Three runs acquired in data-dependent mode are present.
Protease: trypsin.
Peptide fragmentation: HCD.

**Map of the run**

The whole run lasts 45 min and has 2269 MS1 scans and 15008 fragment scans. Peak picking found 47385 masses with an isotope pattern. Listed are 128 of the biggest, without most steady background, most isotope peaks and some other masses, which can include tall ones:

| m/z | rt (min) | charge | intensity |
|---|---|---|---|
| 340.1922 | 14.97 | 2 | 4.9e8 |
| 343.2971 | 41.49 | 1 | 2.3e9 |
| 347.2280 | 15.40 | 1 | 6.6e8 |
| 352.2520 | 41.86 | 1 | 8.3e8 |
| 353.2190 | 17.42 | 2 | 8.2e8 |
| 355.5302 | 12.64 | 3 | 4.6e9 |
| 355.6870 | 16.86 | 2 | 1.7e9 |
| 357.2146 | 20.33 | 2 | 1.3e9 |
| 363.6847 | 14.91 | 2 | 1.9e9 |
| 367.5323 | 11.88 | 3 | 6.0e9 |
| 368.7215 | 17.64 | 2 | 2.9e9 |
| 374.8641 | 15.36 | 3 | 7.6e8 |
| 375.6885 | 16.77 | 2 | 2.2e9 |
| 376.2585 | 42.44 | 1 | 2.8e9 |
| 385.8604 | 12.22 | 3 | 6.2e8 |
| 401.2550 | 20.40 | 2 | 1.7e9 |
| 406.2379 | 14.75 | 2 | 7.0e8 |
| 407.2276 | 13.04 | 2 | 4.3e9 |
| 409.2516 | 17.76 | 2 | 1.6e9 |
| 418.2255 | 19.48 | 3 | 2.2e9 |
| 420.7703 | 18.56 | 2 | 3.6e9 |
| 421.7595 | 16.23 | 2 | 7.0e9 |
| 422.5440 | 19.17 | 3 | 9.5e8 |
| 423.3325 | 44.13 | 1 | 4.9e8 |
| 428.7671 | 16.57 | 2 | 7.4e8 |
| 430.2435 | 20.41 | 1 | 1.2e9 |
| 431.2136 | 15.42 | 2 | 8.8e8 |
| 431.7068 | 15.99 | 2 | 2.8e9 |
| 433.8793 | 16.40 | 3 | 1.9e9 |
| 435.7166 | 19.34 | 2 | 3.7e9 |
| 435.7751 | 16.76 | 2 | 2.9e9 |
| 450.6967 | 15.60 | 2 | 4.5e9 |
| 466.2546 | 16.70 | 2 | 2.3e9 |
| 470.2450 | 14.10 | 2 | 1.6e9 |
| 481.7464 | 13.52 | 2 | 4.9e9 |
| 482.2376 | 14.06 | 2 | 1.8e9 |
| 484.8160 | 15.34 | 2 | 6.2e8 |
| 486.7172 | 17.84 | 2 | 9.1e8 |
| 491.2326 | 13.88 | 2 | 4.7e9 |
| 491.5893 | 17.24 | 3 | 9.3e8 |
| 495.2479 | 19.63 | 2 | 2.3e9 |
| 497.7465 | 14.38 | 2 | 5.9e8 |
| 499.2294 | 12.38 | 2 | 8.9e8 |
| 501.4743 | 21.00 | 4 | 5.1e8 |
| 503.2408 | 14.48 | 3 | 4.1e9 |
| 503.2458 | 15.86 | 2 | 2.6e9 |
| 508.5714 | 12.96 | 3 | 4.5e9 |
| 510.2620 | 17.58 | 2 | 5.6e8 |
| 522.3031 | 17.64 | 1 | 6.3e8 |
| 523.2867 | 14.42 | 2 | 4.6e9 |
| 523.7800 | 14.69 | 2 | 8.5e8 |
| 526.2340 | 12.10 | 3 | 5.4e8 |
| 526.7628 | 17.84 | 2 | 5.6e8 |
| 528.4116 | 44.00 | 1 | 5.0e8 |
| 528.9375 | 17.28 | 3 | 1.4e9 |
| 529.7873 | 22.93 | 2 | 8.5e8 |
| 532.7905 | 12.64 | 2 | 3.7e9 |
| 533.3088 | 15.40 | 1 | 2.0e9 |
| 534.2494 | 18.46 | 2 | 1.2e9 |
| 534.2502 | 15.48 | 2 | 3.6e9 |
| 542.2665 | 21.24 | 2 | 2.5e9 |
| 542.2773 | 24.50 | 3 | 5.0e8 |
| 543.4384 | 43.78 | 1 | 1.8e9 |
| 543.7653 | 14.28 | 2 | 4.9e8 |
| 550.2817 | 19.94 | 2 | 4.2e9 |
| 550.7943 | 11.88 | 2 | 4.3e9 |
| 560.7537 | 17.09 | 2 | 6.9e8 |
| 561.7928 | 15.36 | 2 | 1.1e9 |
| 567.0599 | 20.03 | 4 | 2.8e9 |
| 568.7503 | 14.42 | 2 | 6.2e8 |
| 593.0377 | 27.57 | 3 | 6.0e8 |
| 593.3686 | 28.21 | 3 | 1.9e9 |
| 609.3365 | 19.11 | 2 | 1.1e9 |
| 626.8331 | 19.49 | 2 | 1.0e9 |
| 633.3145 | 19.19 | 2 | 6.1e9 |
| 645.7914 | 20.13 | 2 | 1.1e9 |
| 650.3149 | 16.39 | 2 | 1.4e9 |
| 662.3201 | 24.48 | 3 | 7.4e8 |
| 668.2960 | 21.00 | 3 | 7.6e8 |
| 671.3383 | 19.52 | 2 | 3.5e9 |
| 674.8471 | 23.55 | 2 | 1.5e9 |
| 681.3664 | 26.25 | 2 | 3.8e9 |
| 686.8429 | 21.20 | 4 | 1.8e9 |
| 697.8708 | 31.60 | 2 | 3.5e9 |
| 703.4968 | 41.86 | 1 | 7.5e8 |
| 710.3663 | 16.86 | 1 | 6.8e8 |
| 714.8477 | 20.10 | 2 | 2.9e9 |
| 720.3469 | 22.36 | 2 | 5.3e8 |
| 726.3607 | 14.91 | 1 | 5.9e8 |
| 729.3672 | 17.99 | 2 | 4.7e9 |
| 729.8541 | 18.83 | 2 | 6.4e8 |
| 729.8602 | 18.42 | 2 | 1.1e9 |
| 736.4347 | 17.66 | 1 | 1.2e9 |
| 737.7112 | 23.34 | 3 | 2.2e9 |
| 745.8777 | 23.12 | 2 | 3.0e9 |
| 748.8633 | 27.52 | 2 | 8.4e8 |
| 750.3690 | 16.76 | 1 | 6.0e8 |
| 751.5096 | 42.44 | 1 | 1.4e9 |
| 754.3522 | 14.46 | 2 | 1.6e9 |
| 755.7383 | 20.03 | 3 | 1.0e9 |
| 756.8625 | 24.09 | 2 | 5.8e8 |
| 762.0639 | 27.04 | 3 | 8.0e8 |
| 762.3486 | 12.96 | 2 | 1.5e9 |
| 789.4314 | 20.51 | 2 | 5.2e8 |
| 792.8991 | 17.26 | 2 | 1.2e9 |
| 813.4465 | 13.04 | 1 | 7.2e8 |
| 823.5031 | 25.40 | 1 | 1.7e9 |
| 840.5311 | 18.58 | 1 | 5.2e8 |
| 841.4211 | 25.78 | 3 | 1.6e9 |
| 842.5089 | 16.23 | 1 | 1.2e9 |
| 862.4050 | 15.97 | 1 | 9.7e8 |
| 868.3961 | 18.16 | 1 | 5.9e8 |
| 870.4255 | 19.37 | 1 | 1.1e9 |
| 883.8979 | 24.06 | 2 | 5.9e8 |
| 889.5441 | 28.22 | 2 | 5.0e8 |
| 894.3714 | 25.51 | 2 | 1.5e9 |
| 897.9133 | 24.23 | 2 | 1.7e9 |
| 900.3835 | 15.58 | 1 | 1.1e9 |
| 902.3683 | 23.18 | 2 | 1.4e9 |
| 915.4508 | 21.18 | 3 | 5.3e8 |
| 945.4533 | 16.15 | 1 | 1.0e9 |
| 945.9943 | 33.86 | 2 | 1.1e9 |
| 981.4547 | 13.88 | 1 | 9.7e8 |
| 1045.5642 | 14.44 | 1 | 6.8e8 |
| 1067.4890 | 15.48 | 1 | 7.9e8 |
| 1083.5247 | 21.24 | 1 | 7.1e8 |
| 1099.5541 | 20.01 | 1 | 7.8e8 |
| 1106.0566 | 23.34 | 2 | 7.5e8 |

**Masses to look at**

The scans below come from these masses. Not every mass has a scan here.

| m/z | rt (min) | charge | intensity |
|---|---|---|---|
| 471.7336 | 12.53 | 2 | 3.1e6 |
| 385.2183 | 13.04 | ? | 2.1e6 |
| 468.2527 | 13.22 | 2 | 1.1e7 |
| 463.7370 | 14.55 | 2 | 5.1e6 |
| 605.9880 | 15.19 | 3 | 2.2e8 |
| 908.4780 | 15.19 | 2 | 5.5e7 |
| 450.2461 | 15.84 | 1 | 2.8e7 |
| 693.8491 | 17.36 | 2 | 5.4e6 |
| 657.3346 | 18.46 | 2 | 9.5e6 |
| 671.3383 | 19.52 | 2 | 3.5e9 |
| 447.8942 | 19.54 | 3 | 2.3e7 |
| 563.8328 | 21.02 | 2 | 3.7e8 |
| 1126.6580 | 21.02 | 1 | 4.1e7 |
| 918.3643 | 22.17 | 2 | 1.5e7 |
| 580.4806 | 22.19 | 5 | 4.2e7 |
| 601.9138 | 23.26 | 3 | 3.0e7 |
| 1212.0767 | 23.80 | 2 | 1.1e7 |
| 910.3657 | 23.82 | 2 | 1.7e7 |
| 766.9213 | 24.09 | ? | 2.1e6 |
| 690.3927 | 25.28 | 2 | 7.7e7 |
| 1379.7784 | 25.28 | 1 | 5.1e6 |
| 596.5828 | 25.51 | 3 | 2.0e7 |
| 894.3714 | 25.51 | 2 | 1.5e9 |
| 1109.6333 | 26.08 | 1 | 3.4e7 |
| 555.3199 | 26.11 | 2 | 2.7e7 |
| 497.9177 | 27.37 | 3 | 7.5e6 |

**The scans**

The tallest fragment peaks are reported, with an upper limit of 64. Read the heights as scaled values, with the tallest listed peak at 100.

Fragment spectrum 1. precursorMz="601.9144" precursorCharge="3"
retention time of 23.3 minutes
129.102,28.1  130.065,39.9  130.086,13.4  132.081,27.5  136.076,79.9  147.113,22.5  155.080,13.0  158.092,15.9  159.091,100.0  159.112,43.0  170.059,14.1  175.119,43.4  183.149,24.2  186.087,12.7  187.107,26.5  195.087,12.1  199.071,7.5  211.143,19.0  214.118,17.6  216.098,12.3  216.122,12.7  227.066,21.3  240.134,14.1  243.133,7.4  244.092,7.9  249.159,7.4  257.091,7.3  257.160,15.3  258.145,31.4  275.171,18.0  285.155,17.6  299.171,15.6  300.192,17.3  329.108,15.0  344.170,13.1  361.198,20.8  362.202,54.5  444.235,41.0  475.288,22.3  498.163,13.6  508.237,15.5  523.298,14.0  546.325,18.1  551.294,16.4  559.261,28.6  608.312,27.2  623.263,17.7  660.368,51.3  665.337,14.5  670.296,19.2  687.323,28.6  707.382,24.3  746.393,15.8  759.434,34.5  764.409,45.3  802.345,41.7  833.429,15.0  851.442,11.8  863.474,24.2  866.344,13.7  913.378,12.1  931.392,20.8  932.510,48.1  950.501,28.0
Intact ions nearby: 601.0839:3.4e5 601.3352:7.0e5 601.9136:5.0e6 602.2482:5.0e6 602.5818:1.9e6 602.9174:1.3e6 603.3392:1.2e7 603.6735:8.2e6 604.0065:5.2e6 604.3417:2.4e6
Best match: WSDGSYLEDQDM[+15.9949]WR - 90%
Marked peaks:
175.119 → y1
361.198 → y2
508.237 → y3
623.263 → y4
866.344 → y6
158.092 → y1-NH3
344.170 → y2-NH3
444.235 → y3-CH4SO
559.261 → y4-CH4SO
687.323 → y5-CH4SO
802.345 → y6-CH4SO
931.392 → y7-CH4SO
136.076 → imm Y
159.091 → imm W

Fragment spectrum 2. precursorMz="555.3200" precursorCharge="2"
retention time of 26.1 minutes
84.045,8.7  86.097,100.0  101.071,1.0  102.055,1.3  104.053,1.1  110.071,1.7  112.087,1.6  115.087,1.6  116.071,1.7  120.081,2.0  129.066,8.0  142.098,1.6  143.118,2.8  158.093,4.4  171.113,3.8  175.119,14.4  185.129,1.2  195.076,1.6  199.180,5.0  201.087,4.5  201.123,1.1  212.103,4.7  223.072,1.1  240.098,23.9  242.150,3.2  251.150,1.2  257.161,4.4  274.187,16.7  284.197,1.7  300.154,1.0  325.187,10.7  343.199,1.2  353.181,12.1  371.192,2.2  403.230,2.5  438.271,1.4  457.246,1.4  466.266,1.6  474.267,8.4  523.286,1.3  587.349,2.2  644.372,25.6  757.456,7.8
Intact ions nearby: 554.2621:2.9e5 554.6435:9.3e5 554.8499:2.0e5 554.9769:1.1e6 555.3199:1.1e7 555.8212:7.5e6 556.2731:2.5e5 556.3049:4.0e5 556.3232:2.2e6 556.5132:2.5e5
Best match: [-17.0265]-QQIIGLAEVR - 99%
Marked peaks:
175.119 → y1
274.187 → y2
403.230 → y3
474.267 → y4
587.349 → y5
644.372 → y6
757.456 → y7
240.098 → b2
353.181 → b3
466.266 → b4
523.286 → b5
158.093 → y1-NH3
257.161 → y2-NH3
223.072 → b2-NH3
84.045 → a1
212.103 → a2
325.187 → a3
438.271 → a4
143.118 → internal IG-CO
171.113 → internal IG
185.129 → internal LA
201.087 → internal AE
242.150 → internal QI
284.197 → internal IIG
300.154 → internal AEV
371.192 → internal GLAE
86.097 → imm L/I
101.071 → imm Q
102.055 → imm E
112.087 → imm R-NH3

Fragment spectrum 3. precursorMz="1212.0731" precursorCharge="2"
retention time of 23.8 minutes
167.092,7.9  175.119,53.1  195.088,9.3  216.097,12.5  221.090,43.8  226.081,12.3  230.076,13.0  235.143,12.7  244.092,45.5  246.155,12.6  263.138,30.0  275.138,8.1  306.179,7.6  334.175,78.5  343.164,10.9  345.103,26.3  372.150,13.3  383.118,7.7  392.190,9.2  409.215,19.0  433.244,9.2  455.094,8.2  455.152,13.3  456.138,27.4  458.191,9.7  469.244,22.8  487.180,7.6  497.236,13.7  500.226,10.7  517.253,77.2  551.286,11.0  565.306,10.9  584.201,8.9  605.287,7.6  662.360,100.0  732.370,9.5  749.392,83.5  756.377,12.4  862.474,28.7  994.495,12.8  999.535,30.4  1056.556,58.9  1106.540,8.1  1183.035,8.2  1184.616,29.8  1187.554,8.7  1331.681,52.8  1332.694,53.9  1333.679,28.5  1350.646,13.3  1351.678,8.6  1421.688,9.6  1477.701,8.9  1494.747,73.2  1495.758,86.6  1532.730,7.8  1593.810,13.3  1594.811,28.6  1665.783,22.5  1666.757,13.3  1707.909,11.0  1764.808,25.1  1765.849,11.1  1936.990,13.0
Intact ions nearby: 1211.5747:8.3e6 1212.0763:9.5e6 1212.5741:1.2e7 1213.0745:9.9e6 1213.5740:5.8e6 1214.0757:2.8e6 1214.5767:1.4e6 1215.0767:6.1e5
Best match: NEQDGGDLVYFQGHISPGVYAR isolated at M+1 - 90%
Marked peaks:
175.119 → y1
246.155 → y2
409.215 → y3
565.306 → y5
662.360 → y6
749.392 → y7
862.474 → y8
999.535 → y9
1056.556 → y10
1184.616 → y11
1331.681 → y12
1494.747 → y13
1593.810 → y14
244.092 → b2
372.150 → b3
487.180 → b4
392.190 → y3-NH3
732.370 → y7-NH3
226.081 → b2-H2O
216.097 → a2
167.092 → internal GH-CO
195.088 → internal GH
230.076 → internal DGG
235.143 → internal VY-CO
263.138 → internal VY
334.175 → internal VYA
345.103 → internal DGGD
1332.694 → y12 isotope
1495.758 → y13 isotope
1594.811 → y14 isotope

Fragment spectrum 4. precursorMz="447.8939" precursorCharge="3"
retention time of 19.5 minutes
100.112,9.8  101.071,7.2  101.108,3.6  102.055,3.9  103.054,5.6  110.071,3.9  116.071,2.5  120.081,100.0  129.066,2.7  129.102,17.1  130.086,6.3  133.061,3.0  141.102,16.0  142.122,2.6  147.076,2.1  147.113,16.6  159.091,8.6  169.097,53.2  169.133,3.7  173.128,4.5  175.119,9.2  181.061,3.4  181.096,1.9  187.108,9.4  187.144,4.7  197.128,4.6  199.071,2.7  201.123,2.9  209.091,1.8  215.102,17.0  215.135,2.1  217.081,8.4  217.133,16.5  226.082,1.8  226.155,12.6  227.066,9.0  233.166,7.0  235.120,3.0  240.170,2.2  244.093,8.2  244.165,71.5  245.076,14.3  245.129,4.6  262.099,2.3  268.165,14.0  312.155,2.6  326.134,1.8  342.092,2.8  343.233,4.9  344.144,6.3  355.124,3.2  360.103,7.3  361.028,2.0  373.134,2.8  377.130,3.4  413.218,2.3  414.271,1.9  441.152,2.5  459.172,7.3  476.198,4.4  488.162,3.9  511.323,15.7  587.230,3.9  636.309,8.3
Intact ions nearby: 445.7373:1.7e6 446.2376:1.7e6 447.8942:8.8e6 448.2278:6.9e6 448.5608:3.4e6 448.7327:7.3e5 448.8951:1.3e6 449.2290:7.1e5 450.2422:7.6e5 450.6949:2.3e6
Best match: VDEDQPFPAVPK - 99%
Marked peaks:
147.113 → y1
244.165 → y2
343.233 → y3
414.271 → y4
511.323 → y5
215.102 → b2
344.144 → b3
459.172 → b4
587.230 → b5
129.102 → y1-H2O
130.086 → y1-NH3
226.155 → y2-H2O
326.134 → b3-H2O
187.108 → a2
141.102 → internal PA-CO
169.097 → internal PA
169.133 → internal VP-CO
197.128 → internal VP
217.081 → internal DE-CO
217.133 → internal PF-CO
227.066 → internal DE-H2O
244.093 → internal DQ
245.076 → internal DE
245.129 → internal PF
268.165 → internal PAV
342.092 → internal DED-H2O
355.124 → internal EDQ-H2O
360.103 → internal DED
373.134 → internal EDQ
413.218 → internal PFPA
488.162 → internal DEDQ
101.071 → imm Q
101.108 → imm K
102.055 → imm E
120.081 → imm F

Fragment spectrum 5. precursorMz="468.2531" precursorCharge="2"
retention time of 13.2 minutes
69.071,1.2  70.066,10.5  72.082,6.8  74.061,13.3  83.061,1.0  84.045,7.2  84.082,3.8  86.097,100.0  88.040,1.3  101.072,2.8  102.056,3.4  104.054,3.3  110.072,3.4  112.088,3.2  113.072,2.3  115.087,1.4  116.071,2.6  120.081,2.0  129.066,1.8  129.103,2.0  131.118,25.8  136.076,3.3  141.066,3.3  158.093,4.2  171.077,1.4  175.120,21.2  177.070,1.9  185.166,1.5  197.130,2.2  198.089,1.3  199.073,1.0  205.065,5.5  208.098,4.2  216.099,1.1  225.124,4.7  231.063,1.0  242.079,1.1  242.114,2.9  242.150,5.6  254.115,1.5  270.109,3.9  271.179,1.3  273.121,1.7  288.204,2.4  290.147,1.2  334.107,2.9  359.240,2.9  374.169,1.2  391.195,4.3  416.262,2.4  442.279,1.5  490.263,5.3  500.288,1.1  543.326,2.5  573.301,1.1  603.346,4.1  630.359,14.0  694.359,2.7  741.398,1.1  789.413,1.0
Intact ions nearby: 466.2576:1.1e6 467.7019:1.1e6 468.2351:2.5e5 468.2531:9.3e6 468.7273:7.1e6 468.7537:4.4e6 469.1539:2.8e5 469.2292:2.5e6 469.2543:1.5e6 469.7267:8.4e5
Best match: LQSTM[+15.9949]ALR - 95%
Marked peaks:
175.120 → y1
288.204 → y2
359.240 → y3
694.359 → y6
242.150 → b2
158.093 → y1-NH3
271.179 → y2-NH3
442.279 → y4-CH4SO
543.326 → y5-CH4SO
630.359 → y6-CH4SO
225.124 → b2-NH3
198.089 → internal QS-H2O
216.099 → internal QS
74.061 → imm T
84.045 → imm Q-NH3
86.097 → imm L/I
101.072 → imm Q
104.054 → imm M
112.088 → imm R-NH3
Another precursor seems to contribute: M[+15.9949]GEIVTDR (2+), giving b2 205.065, y2 290.147, b3 334.107, y3 391.195, y4 490.263, y5 603.346, y7 789.413

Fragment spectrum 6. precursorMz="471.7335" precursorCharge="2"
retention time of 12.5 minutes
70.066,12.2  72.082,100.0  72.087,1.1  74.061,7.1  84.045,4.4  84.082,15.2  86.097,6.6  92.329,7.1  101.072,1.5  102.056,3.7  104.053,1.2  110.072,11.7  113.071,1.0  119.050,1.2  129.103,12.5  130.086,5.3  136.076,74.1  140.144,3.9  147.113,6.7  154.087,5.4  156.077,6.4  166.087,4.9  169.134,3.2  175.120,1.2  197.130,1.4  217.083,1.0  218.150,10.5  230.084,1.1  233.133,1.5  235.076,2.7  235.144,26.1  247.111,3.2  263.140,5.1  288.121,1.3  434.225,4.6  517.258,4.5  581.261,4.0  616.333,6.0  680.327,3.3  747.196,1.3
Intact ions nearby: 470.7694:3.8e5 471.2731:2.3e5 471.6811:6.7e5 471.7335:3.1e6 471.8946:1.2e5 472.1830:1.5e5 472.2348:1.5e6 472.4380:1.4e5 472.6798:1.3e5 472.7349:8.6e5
Best match: VYVM[+15.9949]SEAK - 99%
Marked peaks:
147.113 → y1
218.150 → y2
434.225 → y4
581.261 → y5
680.327 → y6
263.140 → b2
129.103 → y1-H2O
130.086 → y1-NH3
616.333 → y6-CH4SO
235.144 → a2
217.083 → internal SE
235.076 → internal M[+15.9949]S
247.111 → internal VM[+15.9949]
288.121 → internal SEA
72.082 → imm V
84.045 → imm E-H2O
84.082 → imm K-NH3
102.056 → imm E
104.053 → imm M
136.076 → imm Y

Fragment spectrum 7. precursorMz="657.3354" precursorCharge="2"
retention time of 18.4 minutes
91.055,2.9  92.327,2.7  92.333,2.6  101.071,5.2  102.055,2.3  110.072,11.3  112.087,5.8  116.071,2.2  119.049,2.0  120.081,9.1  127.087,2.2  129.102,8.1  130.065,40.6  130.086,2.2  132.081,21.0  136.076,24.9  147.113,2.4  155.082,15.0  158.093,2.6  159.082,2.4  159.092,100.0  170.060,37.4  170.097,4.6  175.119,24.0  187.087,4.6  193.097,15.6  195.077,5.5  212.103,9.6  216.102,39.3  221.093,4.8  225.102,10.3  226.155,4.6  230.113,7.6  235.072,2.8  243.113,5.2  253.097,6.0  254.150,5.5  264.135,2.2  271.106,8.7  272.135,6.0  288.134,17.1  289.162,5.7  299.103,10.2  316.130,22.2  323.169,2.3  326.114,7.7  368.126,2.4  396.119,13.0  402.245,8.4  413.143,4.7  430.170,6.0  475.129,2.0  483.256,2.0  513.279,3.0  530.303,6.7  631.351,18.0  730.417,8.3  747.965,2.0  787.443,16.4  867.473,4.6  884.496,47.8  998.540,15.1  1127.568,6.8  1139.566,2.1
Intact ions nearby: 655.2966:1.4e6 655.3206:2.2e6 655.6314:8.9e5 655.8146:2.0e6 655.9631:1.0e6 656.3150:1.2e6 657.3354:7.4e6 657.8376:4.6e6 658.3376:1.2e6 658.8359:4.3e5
Best match: WENPGVTQLNR - 99%
Marked peaks:
175.119 → y1
289.162 → y2
402.245 → y3
530.303 → y4
631.351 → y5
730.417 → y6
787.443 → y7
884.496 → y8
998.540 → y9
1127.568 → y10
316.130 → b2
430.170 → b3
158.093 → y1-NH3
272.135 → y2-NH3
513.279 → y4-NH3
867.473 → y8-NH3
413.143 → b3-NH3
288.134 → a2
127.087 → internal PG-CO
155.082 → internal PG
212.103 → internal NP
230.113 → internal TQ
254.150 → internal PGV
483.256 → internal PGVTQ
101.071 → imm Q
102.055 → imm E
112.087 → imm R-NH3
159.092 → imm W

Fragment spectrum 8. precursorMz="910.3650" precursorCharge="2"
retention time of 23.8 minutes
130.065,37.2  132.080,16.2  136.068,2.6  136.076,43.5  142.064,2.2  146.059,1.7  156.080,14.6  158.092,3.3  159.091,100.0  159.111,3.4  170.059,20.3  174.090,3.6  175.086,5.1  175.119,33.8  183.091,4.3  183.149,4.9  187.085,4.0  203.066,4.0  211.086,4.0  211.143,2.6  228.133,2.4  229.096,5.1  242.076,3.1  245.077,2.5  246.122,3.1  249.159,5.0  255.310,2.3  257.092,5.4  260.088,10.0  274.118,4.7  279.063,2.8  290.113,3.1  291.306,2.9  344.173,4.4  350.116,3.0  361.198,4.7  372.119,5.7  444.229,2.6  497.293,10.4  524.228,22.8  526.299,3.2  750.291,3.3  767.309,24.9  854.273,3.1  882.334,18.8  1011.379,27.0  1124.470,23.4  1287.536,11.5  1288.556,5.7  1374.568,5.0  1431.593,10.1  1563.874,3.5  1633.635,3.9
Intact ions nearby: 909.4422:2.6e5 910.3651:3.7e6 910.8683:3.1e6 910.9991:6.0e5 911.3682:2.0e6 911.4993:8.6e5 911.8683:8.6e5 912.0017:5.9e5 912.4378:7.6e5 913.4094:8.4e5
Compared with scan 1, this peptide measures about 15.99 Da heavier. The peaks in common include scan 1's y1 and y2. Shifted by that mass: that scan's y3 to 524.228, y6 to 882.334.
Best match: WSDGSYLEDQDM[+31.9898]WR - 85%
Marked peaks:
175.119 → y1
361.198 → y2
524.228 → y3
767.309 → y5
882.334 → y6
1011.379 → y7
1124.470 → y8
1287.536 → y9
1374.568 → y10
1431.593 → y11
1633.635 → y13
274.118 → b2
158.092 → y1-NH3
344.173 → y2-NH3
750.291 → y5-NH3
246.122 → a2
203.066 → internal SD
242.076 → internal SDG-H2O
245.077 → internal ED
260.088 → internal SDG
279.063 → internal DM[+31.9898]
350.116 → internal M[+31.9898]W
136.076 → imm Y
159.091 → imm W

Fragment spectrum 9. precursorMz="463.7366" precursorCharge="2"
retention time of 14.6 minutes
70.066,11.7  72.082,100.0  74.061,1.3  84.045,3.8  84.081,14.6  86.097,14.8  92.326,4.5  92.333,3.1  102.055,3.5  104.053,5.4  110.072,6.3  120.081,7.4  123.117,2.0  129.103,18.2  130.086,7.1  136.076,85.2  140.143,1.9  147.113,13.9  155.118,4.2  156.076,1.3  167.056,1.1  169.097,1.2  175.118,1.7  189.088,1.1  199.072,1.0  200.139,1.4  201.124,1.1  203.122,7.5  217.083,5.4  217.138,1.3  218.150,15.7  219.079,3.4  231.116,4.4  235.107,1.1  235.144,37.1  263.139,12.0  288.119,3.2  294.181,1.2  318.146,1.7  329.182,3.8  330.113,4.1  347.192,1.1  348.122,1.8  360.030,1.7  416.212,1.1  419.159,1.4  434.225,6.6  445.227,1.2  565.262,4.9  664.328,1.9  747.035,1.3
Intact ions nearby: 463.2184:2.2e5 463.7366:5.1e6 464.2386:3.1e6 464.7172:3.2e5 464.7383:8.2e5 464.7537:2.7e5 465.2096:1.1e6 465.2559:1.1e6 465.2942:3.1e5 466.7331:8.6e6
Compared with scan 6, the neutral mass is about 15.99 Da lighter. The peaks in common include that scan's b2, y1, y2 and y4. Shifted by that mass: scan 6's y5 to 565.262, y6 to 664.328.
Best match: VYVMSEAK - 99%
Marked peaks:
147.113 → y1
218.150 → y2
347.192 → y3
434.225 → y4
565.262 → y5
664.328 → y6
263.139 → b2
129.103 → y1-H2O
130.086 → y1-NH3
200.139 → y2-H2O
201.124 → y2-NH3
329.182 → y3-H2O
416.212 → y4-H2O
235.144 → a2
189.088 → internal SE-CO
199.072 → internal SE-H2O
203.122 → internal VM-CO
217.083 → internal SE
219.079 → internal MS
231.116 → internal VM
288.119 → internal SEA
318.146 → internal VMS
330.113 → internal MSE-H2O
348.122 → internal MSE
419.159 → internal MSEA
72.082 → imm V
84.045 → imm E-H2O
84.081 → imm K-NH3
102.055 → imm E
104.053 → imm M
136.076 → imm Y

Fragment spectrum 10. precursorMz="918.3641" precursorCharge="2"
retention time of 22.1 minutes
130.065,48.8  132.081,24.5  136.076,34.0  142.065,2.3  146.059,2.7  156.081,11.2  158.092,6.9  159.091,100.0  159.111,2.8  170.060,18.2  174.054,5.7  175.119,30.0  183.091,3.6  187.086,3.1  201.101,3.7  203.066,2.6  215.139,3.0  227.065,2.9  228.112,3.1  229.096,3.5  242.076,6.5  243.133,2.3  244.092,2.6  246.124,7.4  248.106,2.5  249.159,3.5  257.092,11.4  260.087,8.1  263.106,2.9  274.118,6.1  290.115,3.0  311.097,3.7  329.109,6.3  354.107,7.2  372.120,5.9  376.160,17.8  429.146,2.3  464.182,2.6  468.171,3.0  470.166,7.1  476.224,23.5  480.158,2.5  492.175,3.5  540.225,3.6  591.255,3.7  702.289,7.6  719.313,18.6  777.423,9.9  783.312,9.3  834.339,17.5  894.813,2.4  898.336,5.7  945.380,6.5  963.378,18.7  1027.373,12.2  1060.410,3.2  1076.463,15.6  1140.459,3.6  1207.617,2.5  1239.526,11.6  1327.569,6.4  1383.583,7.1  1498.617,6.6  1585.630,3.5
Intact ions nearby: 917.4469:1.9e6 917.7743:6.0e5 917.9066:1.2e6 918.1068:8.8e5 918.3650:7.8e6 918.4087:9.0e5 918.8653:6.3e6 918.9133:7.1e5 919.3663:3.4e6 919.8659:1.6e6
Compared with scan 8, the neutral mass is about 16.00 Da heavier. Shared peaks include scan 8's b2 and y1. Moved by the same mass: that scan's y3 to 540.225, y5 to 783.312, y6 to 898.336, y7 to 1027.373, y8 to 1140.459.
Best match: WSDGSYLEDQDM[+15.9949]W[+31.9898]R - 90%
Marked peaks:
175.119 → y1
540.225 → y3
783.312 → y5
898.336 → y6
1027.373 → y7
1140.459 → y8
274.118 → b2
158.092 → y1-NH3
376.160 → y2-NH3
476.224 → y3-CH4SO
591.255 → y4-CH4SO
719.313 → y5-CH4SO
834.339 → y6-CH4SO
963.378 → y7-CH4SO
1076.463 → y8-CH4SO
1239.526 → y9-CH4SO
1383.583 → y11-CH4SO
1585.630 → y13-CH4SO
246.124 → a2
242.076 → internal SDG-H2O
260.087 → internal SDG
136.076 → imm Y
159.091 → imm W

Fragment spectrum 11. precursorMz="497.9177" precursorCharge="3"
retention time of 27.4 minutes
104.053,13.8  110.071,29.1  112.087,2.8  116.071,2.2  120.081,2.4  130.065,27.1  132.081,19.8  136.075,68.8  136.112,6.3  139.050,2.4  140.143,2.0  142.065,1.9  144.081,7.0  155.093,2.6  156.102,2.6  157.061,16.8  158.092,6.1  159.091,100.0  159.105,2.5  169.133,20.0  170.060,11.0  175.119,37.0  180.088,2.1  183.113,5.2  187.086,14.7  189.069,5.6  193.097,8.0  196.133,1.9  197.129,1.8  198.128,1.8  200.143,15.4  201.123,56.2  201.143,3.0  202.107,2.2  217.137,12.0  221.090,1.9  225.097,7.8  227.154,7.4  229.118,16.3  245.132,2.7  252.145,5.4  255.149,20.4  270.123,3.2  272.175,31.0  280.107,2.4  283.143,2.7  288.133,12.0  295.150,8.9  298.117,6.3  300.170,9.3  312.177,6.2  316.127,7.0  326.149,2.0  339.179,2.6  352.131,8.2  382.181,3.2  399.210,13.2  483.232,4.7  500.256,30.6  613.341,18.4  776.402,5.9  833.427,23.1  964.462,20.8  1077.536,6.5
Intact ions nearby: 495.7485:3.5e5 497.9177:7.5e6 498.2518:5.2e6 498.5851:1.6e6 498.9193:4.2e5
Best match: VEWLMGYLTSHR - 99%
Marked peaks:
175.119 → y1
312.177 → y2
399.210 → y3
500.256 → y4
613.341 → y5
776.402 → y6
833.427 → y7
964.462 → y8
229.118 → b2
158.092 → y1-NH3
295.150 → y2-NH3
382.181 → y3-NH3
483.232 → y4-NH3
201.123 → a2
189.069 → internal MG
193.097 → internal GY-CO
217.137 → internal LM-CO
221.090 → internal GY
225.097 → internal SH
245.132 → internal LM
272.175 → internal WL-CO
288.133 → internal EW-CO
298.117 → internal EW-H2O
300.170 → internal WL
316.127 → internal EW
352.131 → internal MGY
104.053 → imm M
110.071 → imm H
112.087 → imm R-NH3
136.075 → imm Y
159.091 → imm W

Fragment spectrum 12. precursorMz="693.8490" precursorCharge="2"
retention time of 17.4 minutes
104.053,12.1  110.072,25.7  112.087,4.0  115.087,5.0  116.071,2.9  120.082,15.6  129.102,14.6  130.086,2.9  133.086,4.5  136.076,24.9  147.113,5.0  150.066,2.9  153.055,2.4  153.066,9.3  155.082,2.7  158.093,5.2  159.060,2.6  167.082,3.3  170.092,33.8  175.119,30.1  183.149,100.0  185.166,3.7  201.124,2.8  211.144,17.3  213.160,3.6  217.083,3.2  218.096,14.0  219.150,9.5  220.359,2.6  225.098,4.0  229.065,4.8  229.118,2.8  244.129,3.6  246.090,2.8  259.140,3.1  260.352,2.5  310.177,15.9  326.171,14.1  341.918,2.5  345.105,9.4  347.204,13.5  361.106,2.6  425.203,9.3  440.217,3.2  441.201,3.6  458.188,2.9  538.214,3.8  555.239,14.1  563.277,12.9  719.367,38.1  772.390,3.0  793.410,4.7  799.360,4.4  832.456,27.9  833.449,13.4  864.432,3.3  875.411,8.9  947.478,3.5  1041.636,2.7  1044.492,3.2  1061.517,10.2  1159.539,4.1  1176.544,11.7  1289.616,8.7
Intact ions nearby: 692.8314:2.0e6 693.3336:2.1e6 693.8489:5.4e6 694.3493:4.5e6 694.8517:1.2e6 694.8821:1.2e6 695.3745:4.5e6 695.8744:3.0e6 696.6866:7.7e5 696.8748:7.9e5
Best match: PLDNDIGVSEATR - 99%
Marked peaks:
175.119 → y1
347.204 → y3
563.277 → y5
719.367 → y7
832.456 → y8
947.478 → y9
1061.517 → y10
1176.544 → y11
1289.616 → y12
211.144 → b2
326.171 → b3
440.217 → b4
555.239 → b5
158.093 → y1-NH3
259.140 → y2-NH3
1044.492 → y10-NH3
538.214 → b5-NH3
183.149 → a2
201.124 → internal LD-CO
217.083 → internal SE
229.118 → internal LD
244.129 → internal GVS
345.105 → internal DND
458.188 → internal LDND
112.087 → imm R-NH3

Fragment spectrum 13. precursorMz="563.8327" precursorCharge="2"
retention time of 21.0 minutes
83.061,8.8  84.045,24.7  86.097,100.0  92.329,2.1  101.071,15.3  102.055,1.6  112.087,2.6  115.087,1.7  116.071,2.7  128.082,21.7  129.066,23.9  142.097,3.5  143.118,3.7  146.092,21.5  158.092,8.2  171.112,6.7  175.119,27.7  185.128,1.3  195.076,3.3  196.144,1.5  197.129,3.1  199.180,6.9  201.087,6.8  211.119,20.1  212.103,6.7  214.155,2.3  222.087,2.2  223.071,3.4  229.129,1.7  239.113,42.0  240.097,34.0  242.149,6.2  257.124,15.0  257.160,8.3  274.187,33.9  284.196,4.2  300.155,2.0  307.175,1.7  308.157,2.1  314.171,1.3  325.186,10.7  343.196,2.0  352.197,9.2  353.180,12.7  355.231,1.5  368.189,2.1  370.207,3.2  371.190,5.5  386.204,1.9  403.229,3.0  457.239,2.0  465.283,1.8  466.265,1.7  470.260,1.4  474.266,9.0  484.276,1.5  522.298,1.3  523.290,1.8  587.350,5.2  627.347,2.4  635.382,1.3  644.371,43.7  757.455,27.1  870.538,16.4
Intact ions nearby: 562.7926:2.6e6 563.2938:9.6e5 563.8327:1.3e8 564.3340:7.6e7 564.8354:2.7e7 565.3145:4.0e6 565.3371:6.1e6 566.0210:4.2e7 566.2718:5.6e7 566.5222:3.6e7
Relative to scan 2, this peptide measures about 17.03 Da heavier. The peaks in common include scan 2's y1, y2, y3, y4, y5, y6 and y7. Shifted by that mass: scan 2's b2 to 257.124, b3 to 370.207.
Best match: QQIIGLAEVR - 99%
Marked peaks:
175.119 → y1
274.187 → y2
403.229 → y3
474.266 → y4
587.350 → y5
644.371 → y6
757.455 → y7
870.538 → y8
257.124 → b2
370.207 → b3
158.092 → y1-NH3
257.160 → y2-NH3
386.204 → y3-NH3
457.239 → y4-NH3
627.347 → y6-NH3
239.113 → b2-H2O
240.097 → b2-NH3
352.197 → b3-H2O
353.180 → b3-NH3
465.283 → b4-H2O
466.265 → b4-NH3
522.298 → b5-H2O
523.290 → b5-NH3
635.382 → b6-H2O
101.071 → a1
229.129 → a2
143.118 → internal IG-CO
171.112 → internal IG
185.128 → internal LA
201.087 → internal AE
214.155 → internal QI-CO
242.149 → internal QI
284.196 → internal IIG
300.155 → internal AEV
314.171 → internal LAE
355.231 → internal QII
371.190 → internal GLAE
84.045 → imm E-H2O
86.097 → imm L/I
102.055 → imm E
112.087 → imm R-NH3

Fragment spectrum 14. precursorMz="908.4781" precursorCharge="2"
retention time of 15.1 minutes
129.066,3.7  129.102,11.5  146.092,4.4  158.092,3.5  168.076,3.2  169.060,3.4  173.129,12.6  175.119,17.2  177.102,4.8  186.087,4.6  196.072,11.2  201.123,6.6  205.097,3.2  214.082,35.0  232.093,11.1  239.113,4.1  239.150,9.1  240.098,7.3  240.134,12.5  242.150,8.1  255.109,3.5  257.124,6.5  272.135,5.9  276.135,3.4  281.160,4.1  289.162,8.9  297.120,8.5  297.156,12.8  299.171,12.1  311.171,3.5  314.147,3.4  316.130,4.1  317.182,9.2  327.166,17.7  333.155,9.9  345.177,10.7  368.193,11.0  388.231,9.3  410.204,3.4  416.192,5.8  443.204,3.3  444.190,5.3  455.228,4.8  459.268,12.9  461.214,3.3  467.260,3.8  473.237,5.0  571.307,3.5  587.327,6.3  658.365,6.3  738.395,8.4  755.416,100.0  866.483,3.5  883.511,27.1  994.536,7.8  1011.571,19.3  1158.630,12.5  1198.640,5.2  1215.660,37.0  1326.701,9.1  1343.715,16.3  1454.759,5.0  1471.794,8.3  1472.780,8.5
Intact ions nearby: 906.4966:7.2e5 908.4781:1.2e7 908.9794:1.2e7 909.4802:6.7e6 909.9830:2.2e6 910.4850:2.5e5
Best match: GSSLQQGFQKPAQAVNR - 99%
Marked peaks:
175.119 → y1
289.162 → y2
388.231 → y3
459.268 → y4
587.327 → y5
658.365 → y6
755.416 → y7
883.511 → y8
1011.571 → y9
1158.630 → y10
1215.660 → y11
1343.715 → y12
232.093 → b3
345.177 → b4
473.237 → b5
158.092 → y1-NH3
272.135 → y2-NH3
738.395 → y7-NH3
866.483 → y8-NH3
994.536 → y9-NH3
571.307 → y10-NH3^2
1198.640 → y11-NH3
1326.701 → y12-NH3
1454.759 → y13-NH3
214.082 → b3-H2O
327.166 → b4-H2O
455.228 → b5-H2O
317.182 → a4
173.129 → internal SL-CO
177.102 → internal GF-CO
186.087 → internal QG
201.123 → internal SL
205.097 → internal GF
242.150 → internal LQ
257.124 → internal QQ
276.135 → internal FQ
297.156 → internal PAQ
299.171 → internal QAV
314.147 → internal QQG
333.155 → internal QGF
368.193 → internal PAQA
461.214 → internal QQGF
467.260 → internal PAQAV

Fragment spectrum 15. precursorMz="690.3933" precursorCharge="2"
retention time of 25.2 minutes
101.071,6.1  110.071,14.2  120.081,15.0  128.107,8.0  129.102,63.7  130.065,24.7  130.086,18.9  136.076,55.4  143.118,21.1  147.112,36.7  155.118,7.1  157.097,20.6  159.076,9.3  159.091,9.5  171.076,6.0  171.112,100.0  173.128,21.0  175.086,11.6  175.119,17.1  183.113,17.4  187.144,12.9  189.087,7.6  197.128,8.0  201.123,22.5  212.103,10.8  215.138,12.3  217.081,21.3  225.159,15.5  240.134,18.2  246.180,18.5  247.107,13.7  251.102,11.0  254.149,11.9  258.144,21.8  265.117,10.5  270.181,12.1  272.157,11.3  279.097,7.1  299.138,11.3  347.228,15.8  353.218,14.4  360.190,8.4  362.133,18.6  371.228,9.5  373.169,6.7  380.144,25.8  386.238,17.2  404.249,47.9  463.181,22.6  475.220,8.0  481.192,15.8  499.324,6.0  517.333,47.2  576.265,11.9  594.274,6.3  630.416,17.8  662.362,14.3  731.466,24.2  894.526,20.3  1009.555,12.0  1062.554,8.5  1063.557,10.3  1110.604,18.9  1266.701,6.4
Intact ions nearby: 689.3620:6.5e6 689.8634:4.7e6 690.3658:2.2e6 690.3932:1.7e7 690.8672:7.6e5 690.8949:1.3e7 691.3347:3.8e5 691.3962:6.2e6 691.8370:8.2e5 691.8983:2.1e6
Best match: IGVTDYTILGTVK - 99%
Marked peaks:
147.112 → y1
246.180 → y2
347.228 → y3
404.249 → y4
517.333 → y5
630.416 → y6
731.466 → y7
894.526 → y8
1009.555 → y9
1110.604 → y10
1266.701 → y12
171.112 → b2
270.181 → b3
371.228 → b4
129.102 → y1-H2O
130.086 → y1-NH3
386.238 → y4-H2O
499.324 → y5-H2O
353.218 → b4-H2O
143.118 → a2
157.097 → internal GV
159.076 → internal GT
173.128 → internal VT-CO
183.113 → internal VT-H2O
187.144 → internal TI-CO
189.087 → internal TD-CO
197.128 → internal TI-H2O
201.123 → internal VT
215.138 → internal TI
217.081 → internal TD
240.134 → internal GVT-H2O
247.107 → internal YT-H2O
251.102 → internal DY-CO
258.144 → internal GVT
265.117 → internal YT
279.097 → internal DY
362.133 → internal TDY-H2O
373.169 → internal GVTD
380.144 → internal TDY
481.192 → internal TDYT
136.076 → imm Y

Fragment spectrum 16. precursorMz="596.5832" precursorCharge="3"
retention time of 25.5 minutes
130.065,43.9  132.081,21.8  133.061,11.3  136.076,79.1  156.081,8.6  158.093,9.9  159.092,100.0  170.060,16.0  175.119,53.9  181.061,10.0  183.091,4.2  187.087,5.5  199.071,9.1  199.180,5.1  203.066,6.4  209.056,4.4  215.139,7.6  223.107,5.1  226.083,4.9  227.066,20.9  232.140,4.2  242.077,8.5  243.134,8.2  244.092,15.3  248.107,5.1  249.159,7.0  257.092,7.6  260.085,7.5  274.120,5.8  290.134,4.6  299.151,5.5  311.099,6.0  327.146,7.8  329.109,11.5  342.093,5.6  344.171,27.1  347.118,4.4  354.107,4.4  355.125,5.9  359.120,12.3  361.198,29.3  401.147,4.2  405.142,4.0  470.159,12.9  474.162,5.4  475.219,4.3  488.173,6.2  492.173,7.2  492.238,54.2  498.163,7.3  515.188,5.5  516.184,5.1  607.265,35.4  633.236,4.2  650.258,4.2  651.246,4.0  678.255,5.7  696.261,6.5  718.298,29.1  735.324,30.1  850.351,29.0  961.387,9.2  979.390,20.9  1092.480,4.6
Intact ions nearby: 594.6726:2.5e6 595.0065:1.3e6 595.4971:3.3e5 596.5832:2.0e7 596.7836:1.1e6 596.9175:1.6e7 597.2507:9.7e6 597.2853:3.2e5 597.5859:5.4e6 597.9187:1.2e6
Compared with scan 1, the neutral mass is about 15.99 Da lighter. The peaks in common include that scan's y1 and y2. Shifted by that mass: scan 1's y3 to 492.238, y4 to 607.265, y6 to 850.351.
Best match: WSDGSYLEDQDMWR - 99%
Marked peaks:
175.119 → y1
361.198 → y2
492.238 → y3
607.265 → y4
735.324 → y5
850.351 → y6
979.390 → y7
1092.480 → y8
274.120 → b2
696.261 → b6
158.093 → y1-NH3
344.171 → y2-NH3
718.298 → y5-NH3
961.387 → y7-H2O
515.188 → b5-H2O
678.255 → b6-H2O
203.066 → internal SD
215.139 → internal LE-CO
242.077 → internal SDG-H2O
243.134 → internal LE
244.092 → internal DQ
260.085 → internal SDG
347.118 → internal SDGS
359.120 → internal DQD
136.076 → imm Y
159.092 → imm W

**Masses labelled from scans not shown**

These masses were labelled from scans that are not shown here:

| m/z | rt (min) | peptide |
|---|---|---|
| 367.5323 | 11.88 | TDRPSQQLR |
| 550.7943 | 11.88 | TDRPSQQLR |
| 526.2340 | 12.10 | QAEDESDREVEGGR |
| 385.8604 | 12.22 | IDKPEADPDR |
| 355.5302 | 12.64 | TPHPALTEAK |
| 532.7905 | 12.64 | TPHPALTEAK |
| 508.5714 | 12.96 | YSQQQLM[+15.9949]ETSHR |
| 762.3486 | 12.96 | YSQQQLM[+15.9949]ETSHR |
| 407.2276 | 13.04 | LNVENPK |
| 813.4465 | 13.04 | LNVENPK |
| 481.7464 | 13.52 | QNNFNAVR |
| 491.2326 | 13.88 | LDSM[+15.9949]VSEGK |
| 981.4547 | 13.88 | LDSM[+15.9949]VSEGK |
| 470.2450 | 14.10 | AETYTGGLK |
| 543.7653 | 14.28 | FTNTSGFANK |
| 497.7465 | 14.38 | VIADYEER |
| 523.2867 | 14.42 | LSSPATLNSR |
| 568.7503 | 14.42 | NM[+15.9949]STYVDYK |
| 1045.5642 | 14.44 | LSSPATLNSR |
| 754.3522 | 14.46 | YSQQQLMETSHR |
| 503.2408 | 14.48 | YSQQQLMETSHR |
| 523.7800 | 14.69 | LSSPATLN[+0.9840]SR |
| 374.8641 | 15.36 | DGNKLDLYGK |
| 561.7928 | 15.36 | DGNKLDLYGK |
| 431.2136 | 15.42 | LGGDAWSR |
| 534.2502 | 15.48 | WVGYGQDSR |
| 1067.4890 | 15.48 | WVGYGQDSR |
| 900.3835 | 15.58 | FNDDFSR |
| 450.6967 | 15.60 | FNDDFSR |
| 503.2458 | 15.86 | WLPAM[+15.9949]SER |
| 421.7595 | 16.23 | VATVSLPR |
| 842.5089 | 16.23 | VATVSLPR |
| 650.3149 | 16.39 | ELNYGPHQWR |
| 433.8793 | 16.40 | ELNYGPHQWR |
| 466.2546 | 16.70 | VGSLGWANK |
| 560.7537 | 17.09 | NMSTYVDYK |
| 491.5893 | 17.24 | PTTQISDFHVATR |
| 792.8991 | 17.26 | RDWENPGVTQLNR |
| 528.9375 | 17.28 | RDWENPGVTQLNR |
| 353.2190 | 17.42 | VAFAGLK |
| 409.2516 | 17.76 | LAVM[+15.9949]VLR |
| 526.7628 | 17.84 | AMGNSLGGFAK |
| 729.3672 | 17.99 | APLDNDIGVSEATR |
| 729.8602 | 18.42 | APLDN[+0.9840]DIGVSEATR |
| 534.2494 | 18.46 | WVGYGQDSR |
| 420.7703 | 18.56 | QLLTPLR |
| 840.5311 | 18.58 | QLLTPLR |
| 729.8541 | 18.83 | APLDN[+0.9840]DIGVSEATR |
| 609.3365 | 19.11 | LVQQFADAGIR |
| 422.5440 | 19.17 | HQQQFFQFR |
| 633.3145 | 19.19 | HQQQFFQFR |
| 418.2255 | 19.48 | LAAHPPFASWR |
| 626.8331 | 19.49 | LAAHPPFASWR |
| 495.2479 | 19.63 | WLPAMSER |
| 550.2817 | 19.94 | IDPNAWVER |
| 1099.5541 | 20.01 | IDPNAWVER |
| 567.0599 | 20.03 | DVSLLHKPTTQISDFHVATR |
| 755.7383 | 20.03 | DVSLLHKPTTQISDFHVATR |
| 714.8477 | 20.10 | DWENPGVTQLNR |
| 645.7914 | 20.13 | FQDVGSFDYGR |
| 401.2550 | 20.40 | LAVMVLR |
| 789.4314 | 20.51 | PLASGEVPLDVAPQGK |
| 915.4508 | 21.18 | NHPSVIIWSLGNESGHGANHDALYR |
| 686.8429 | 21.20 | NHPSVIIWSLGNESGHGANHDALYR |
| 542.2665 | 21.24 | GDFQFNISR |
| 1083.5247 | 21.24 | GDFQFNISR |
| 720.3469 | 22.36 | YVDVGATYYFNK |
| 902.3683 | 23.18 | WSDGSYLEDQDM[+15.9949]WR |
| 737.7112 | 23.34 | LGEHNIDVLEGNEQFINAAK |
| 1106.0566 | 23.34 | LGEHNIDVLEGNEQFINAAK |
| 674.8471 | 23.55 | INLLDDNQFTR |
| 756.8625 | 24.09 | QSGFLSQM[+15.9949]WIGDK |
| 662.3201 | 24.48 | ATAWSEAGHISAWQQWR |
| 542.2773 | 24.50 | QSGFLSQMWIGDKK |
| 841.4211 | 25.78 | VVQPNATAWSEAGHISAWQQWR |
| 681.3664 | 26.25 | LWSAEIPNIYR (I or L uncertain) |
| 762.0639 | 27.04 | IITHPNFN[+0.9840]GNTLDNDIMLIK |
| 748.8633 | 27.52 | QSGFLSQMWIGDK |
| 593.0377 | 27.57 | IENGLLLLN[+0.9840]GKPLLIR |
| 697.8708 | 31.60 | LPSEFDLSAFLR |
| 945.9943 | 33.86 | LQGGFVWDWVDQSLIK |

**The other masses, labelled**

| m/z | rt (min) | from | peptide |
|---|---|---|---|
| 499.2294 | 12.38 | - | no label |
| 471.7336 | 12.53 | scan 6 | VYVM[+15.9949]SEAK |
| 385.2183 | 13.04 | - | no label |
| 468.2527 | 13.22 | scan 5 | LQSTM[+15.9949]ALR |
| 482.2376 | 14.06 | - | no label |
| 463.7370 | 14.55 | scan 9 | VYVMSEAK |
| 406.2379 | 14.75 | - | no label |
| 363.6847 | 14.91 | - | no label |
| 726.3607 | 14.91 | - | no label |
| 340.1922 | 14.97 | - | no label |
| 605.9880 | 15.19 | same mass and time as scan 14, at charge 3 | GSSLQQGFQKPAQAVNR |
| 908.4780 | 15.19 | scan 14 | GSSLQQGFQKPAQAVNR |
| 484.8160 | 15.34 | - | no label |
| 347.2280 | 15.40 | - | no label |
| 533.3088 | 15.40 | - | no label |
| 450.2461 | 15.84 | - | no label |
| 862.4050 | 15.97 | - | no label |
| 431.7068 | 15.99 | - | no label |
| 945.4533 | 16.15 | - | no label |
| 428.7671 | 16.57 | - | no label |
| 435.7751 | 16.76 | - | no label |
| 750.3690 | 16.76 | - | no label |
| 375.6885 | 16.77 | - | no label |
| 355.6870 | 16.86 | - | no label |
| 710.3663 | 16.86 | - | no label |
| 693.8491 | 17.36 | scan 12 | PLDNDIGVSEATR |
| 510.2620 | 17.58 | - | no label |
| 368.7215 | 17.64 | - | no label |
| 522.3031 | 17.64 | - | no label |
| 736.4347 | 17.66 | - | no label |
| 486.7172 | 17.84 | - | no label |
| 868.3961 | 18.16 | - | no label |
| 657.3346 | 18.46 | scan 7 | WENPGVTQLNR |
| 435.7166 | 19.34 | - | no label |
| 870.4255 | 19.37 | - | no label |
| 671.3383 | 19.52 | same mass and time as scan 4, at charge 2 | VDEDQPFPAVPK |
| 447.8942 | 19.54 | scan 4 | VDEDQPFPAVPK |
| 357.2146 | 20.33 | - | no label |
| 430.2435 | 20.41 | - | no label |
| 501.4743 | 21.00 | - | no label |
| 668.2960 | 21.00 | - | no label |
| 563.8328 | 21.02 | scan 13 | QQIIGLAEVR |
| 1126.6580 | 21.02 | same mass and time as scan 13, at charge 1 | QQIIGLAEVR |
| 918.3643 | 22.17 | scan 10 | WSDGSYLEDQDM[+15.9949]W[+31.9898]R |
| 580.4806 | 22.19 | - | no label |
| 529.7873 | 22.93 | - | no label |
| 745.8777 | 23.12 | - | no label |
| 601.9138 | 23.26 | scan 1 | WSDGSYLEDQDM[+15.9949]WR |
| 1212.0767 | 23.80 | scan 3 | NEQDGGDLVYFQGHISPGVYAR isolated at M+1 |
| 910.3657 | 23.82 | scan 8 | WSDGSYLEDQDM[+31.9898]WR |
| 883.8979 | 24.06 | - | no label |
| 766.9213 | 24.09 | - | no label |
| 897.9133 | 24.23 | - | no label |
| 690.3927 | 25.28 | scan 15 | IGVTDYTILGTVK |
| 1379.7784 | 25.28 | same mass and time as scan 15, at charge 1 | IGVTDYTILGTVK |
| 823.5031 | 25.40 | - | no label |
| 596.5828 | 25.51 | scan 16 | WSDGSYLEDQDMWR |
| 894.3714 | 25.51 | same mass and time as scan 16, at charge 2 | WSDGSYLEDQDMWR |
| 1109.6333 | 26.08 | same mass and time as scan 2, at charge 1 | [-17.0265]-QQIIGLAEVR |
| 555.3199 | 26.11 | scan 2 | [-17.0265]-QQIIGLAEVR |
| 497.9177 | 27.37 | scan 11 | VEWLMGYLTSHR |
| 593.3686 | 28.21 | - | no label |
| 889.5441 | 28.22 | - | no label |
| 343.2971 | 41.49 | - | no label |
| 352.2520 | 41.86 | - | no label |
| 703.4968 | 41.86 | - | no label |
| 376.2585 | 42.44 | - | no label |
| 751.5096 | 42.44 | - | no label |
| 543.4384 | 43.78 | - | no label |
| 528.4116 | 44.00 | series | likely a PEG-type polymer or detergent, in a series with steps of C2H4O |
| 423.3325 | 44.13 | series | likely a PEG-type polymer or detergent, in a series with steps of C2H4O |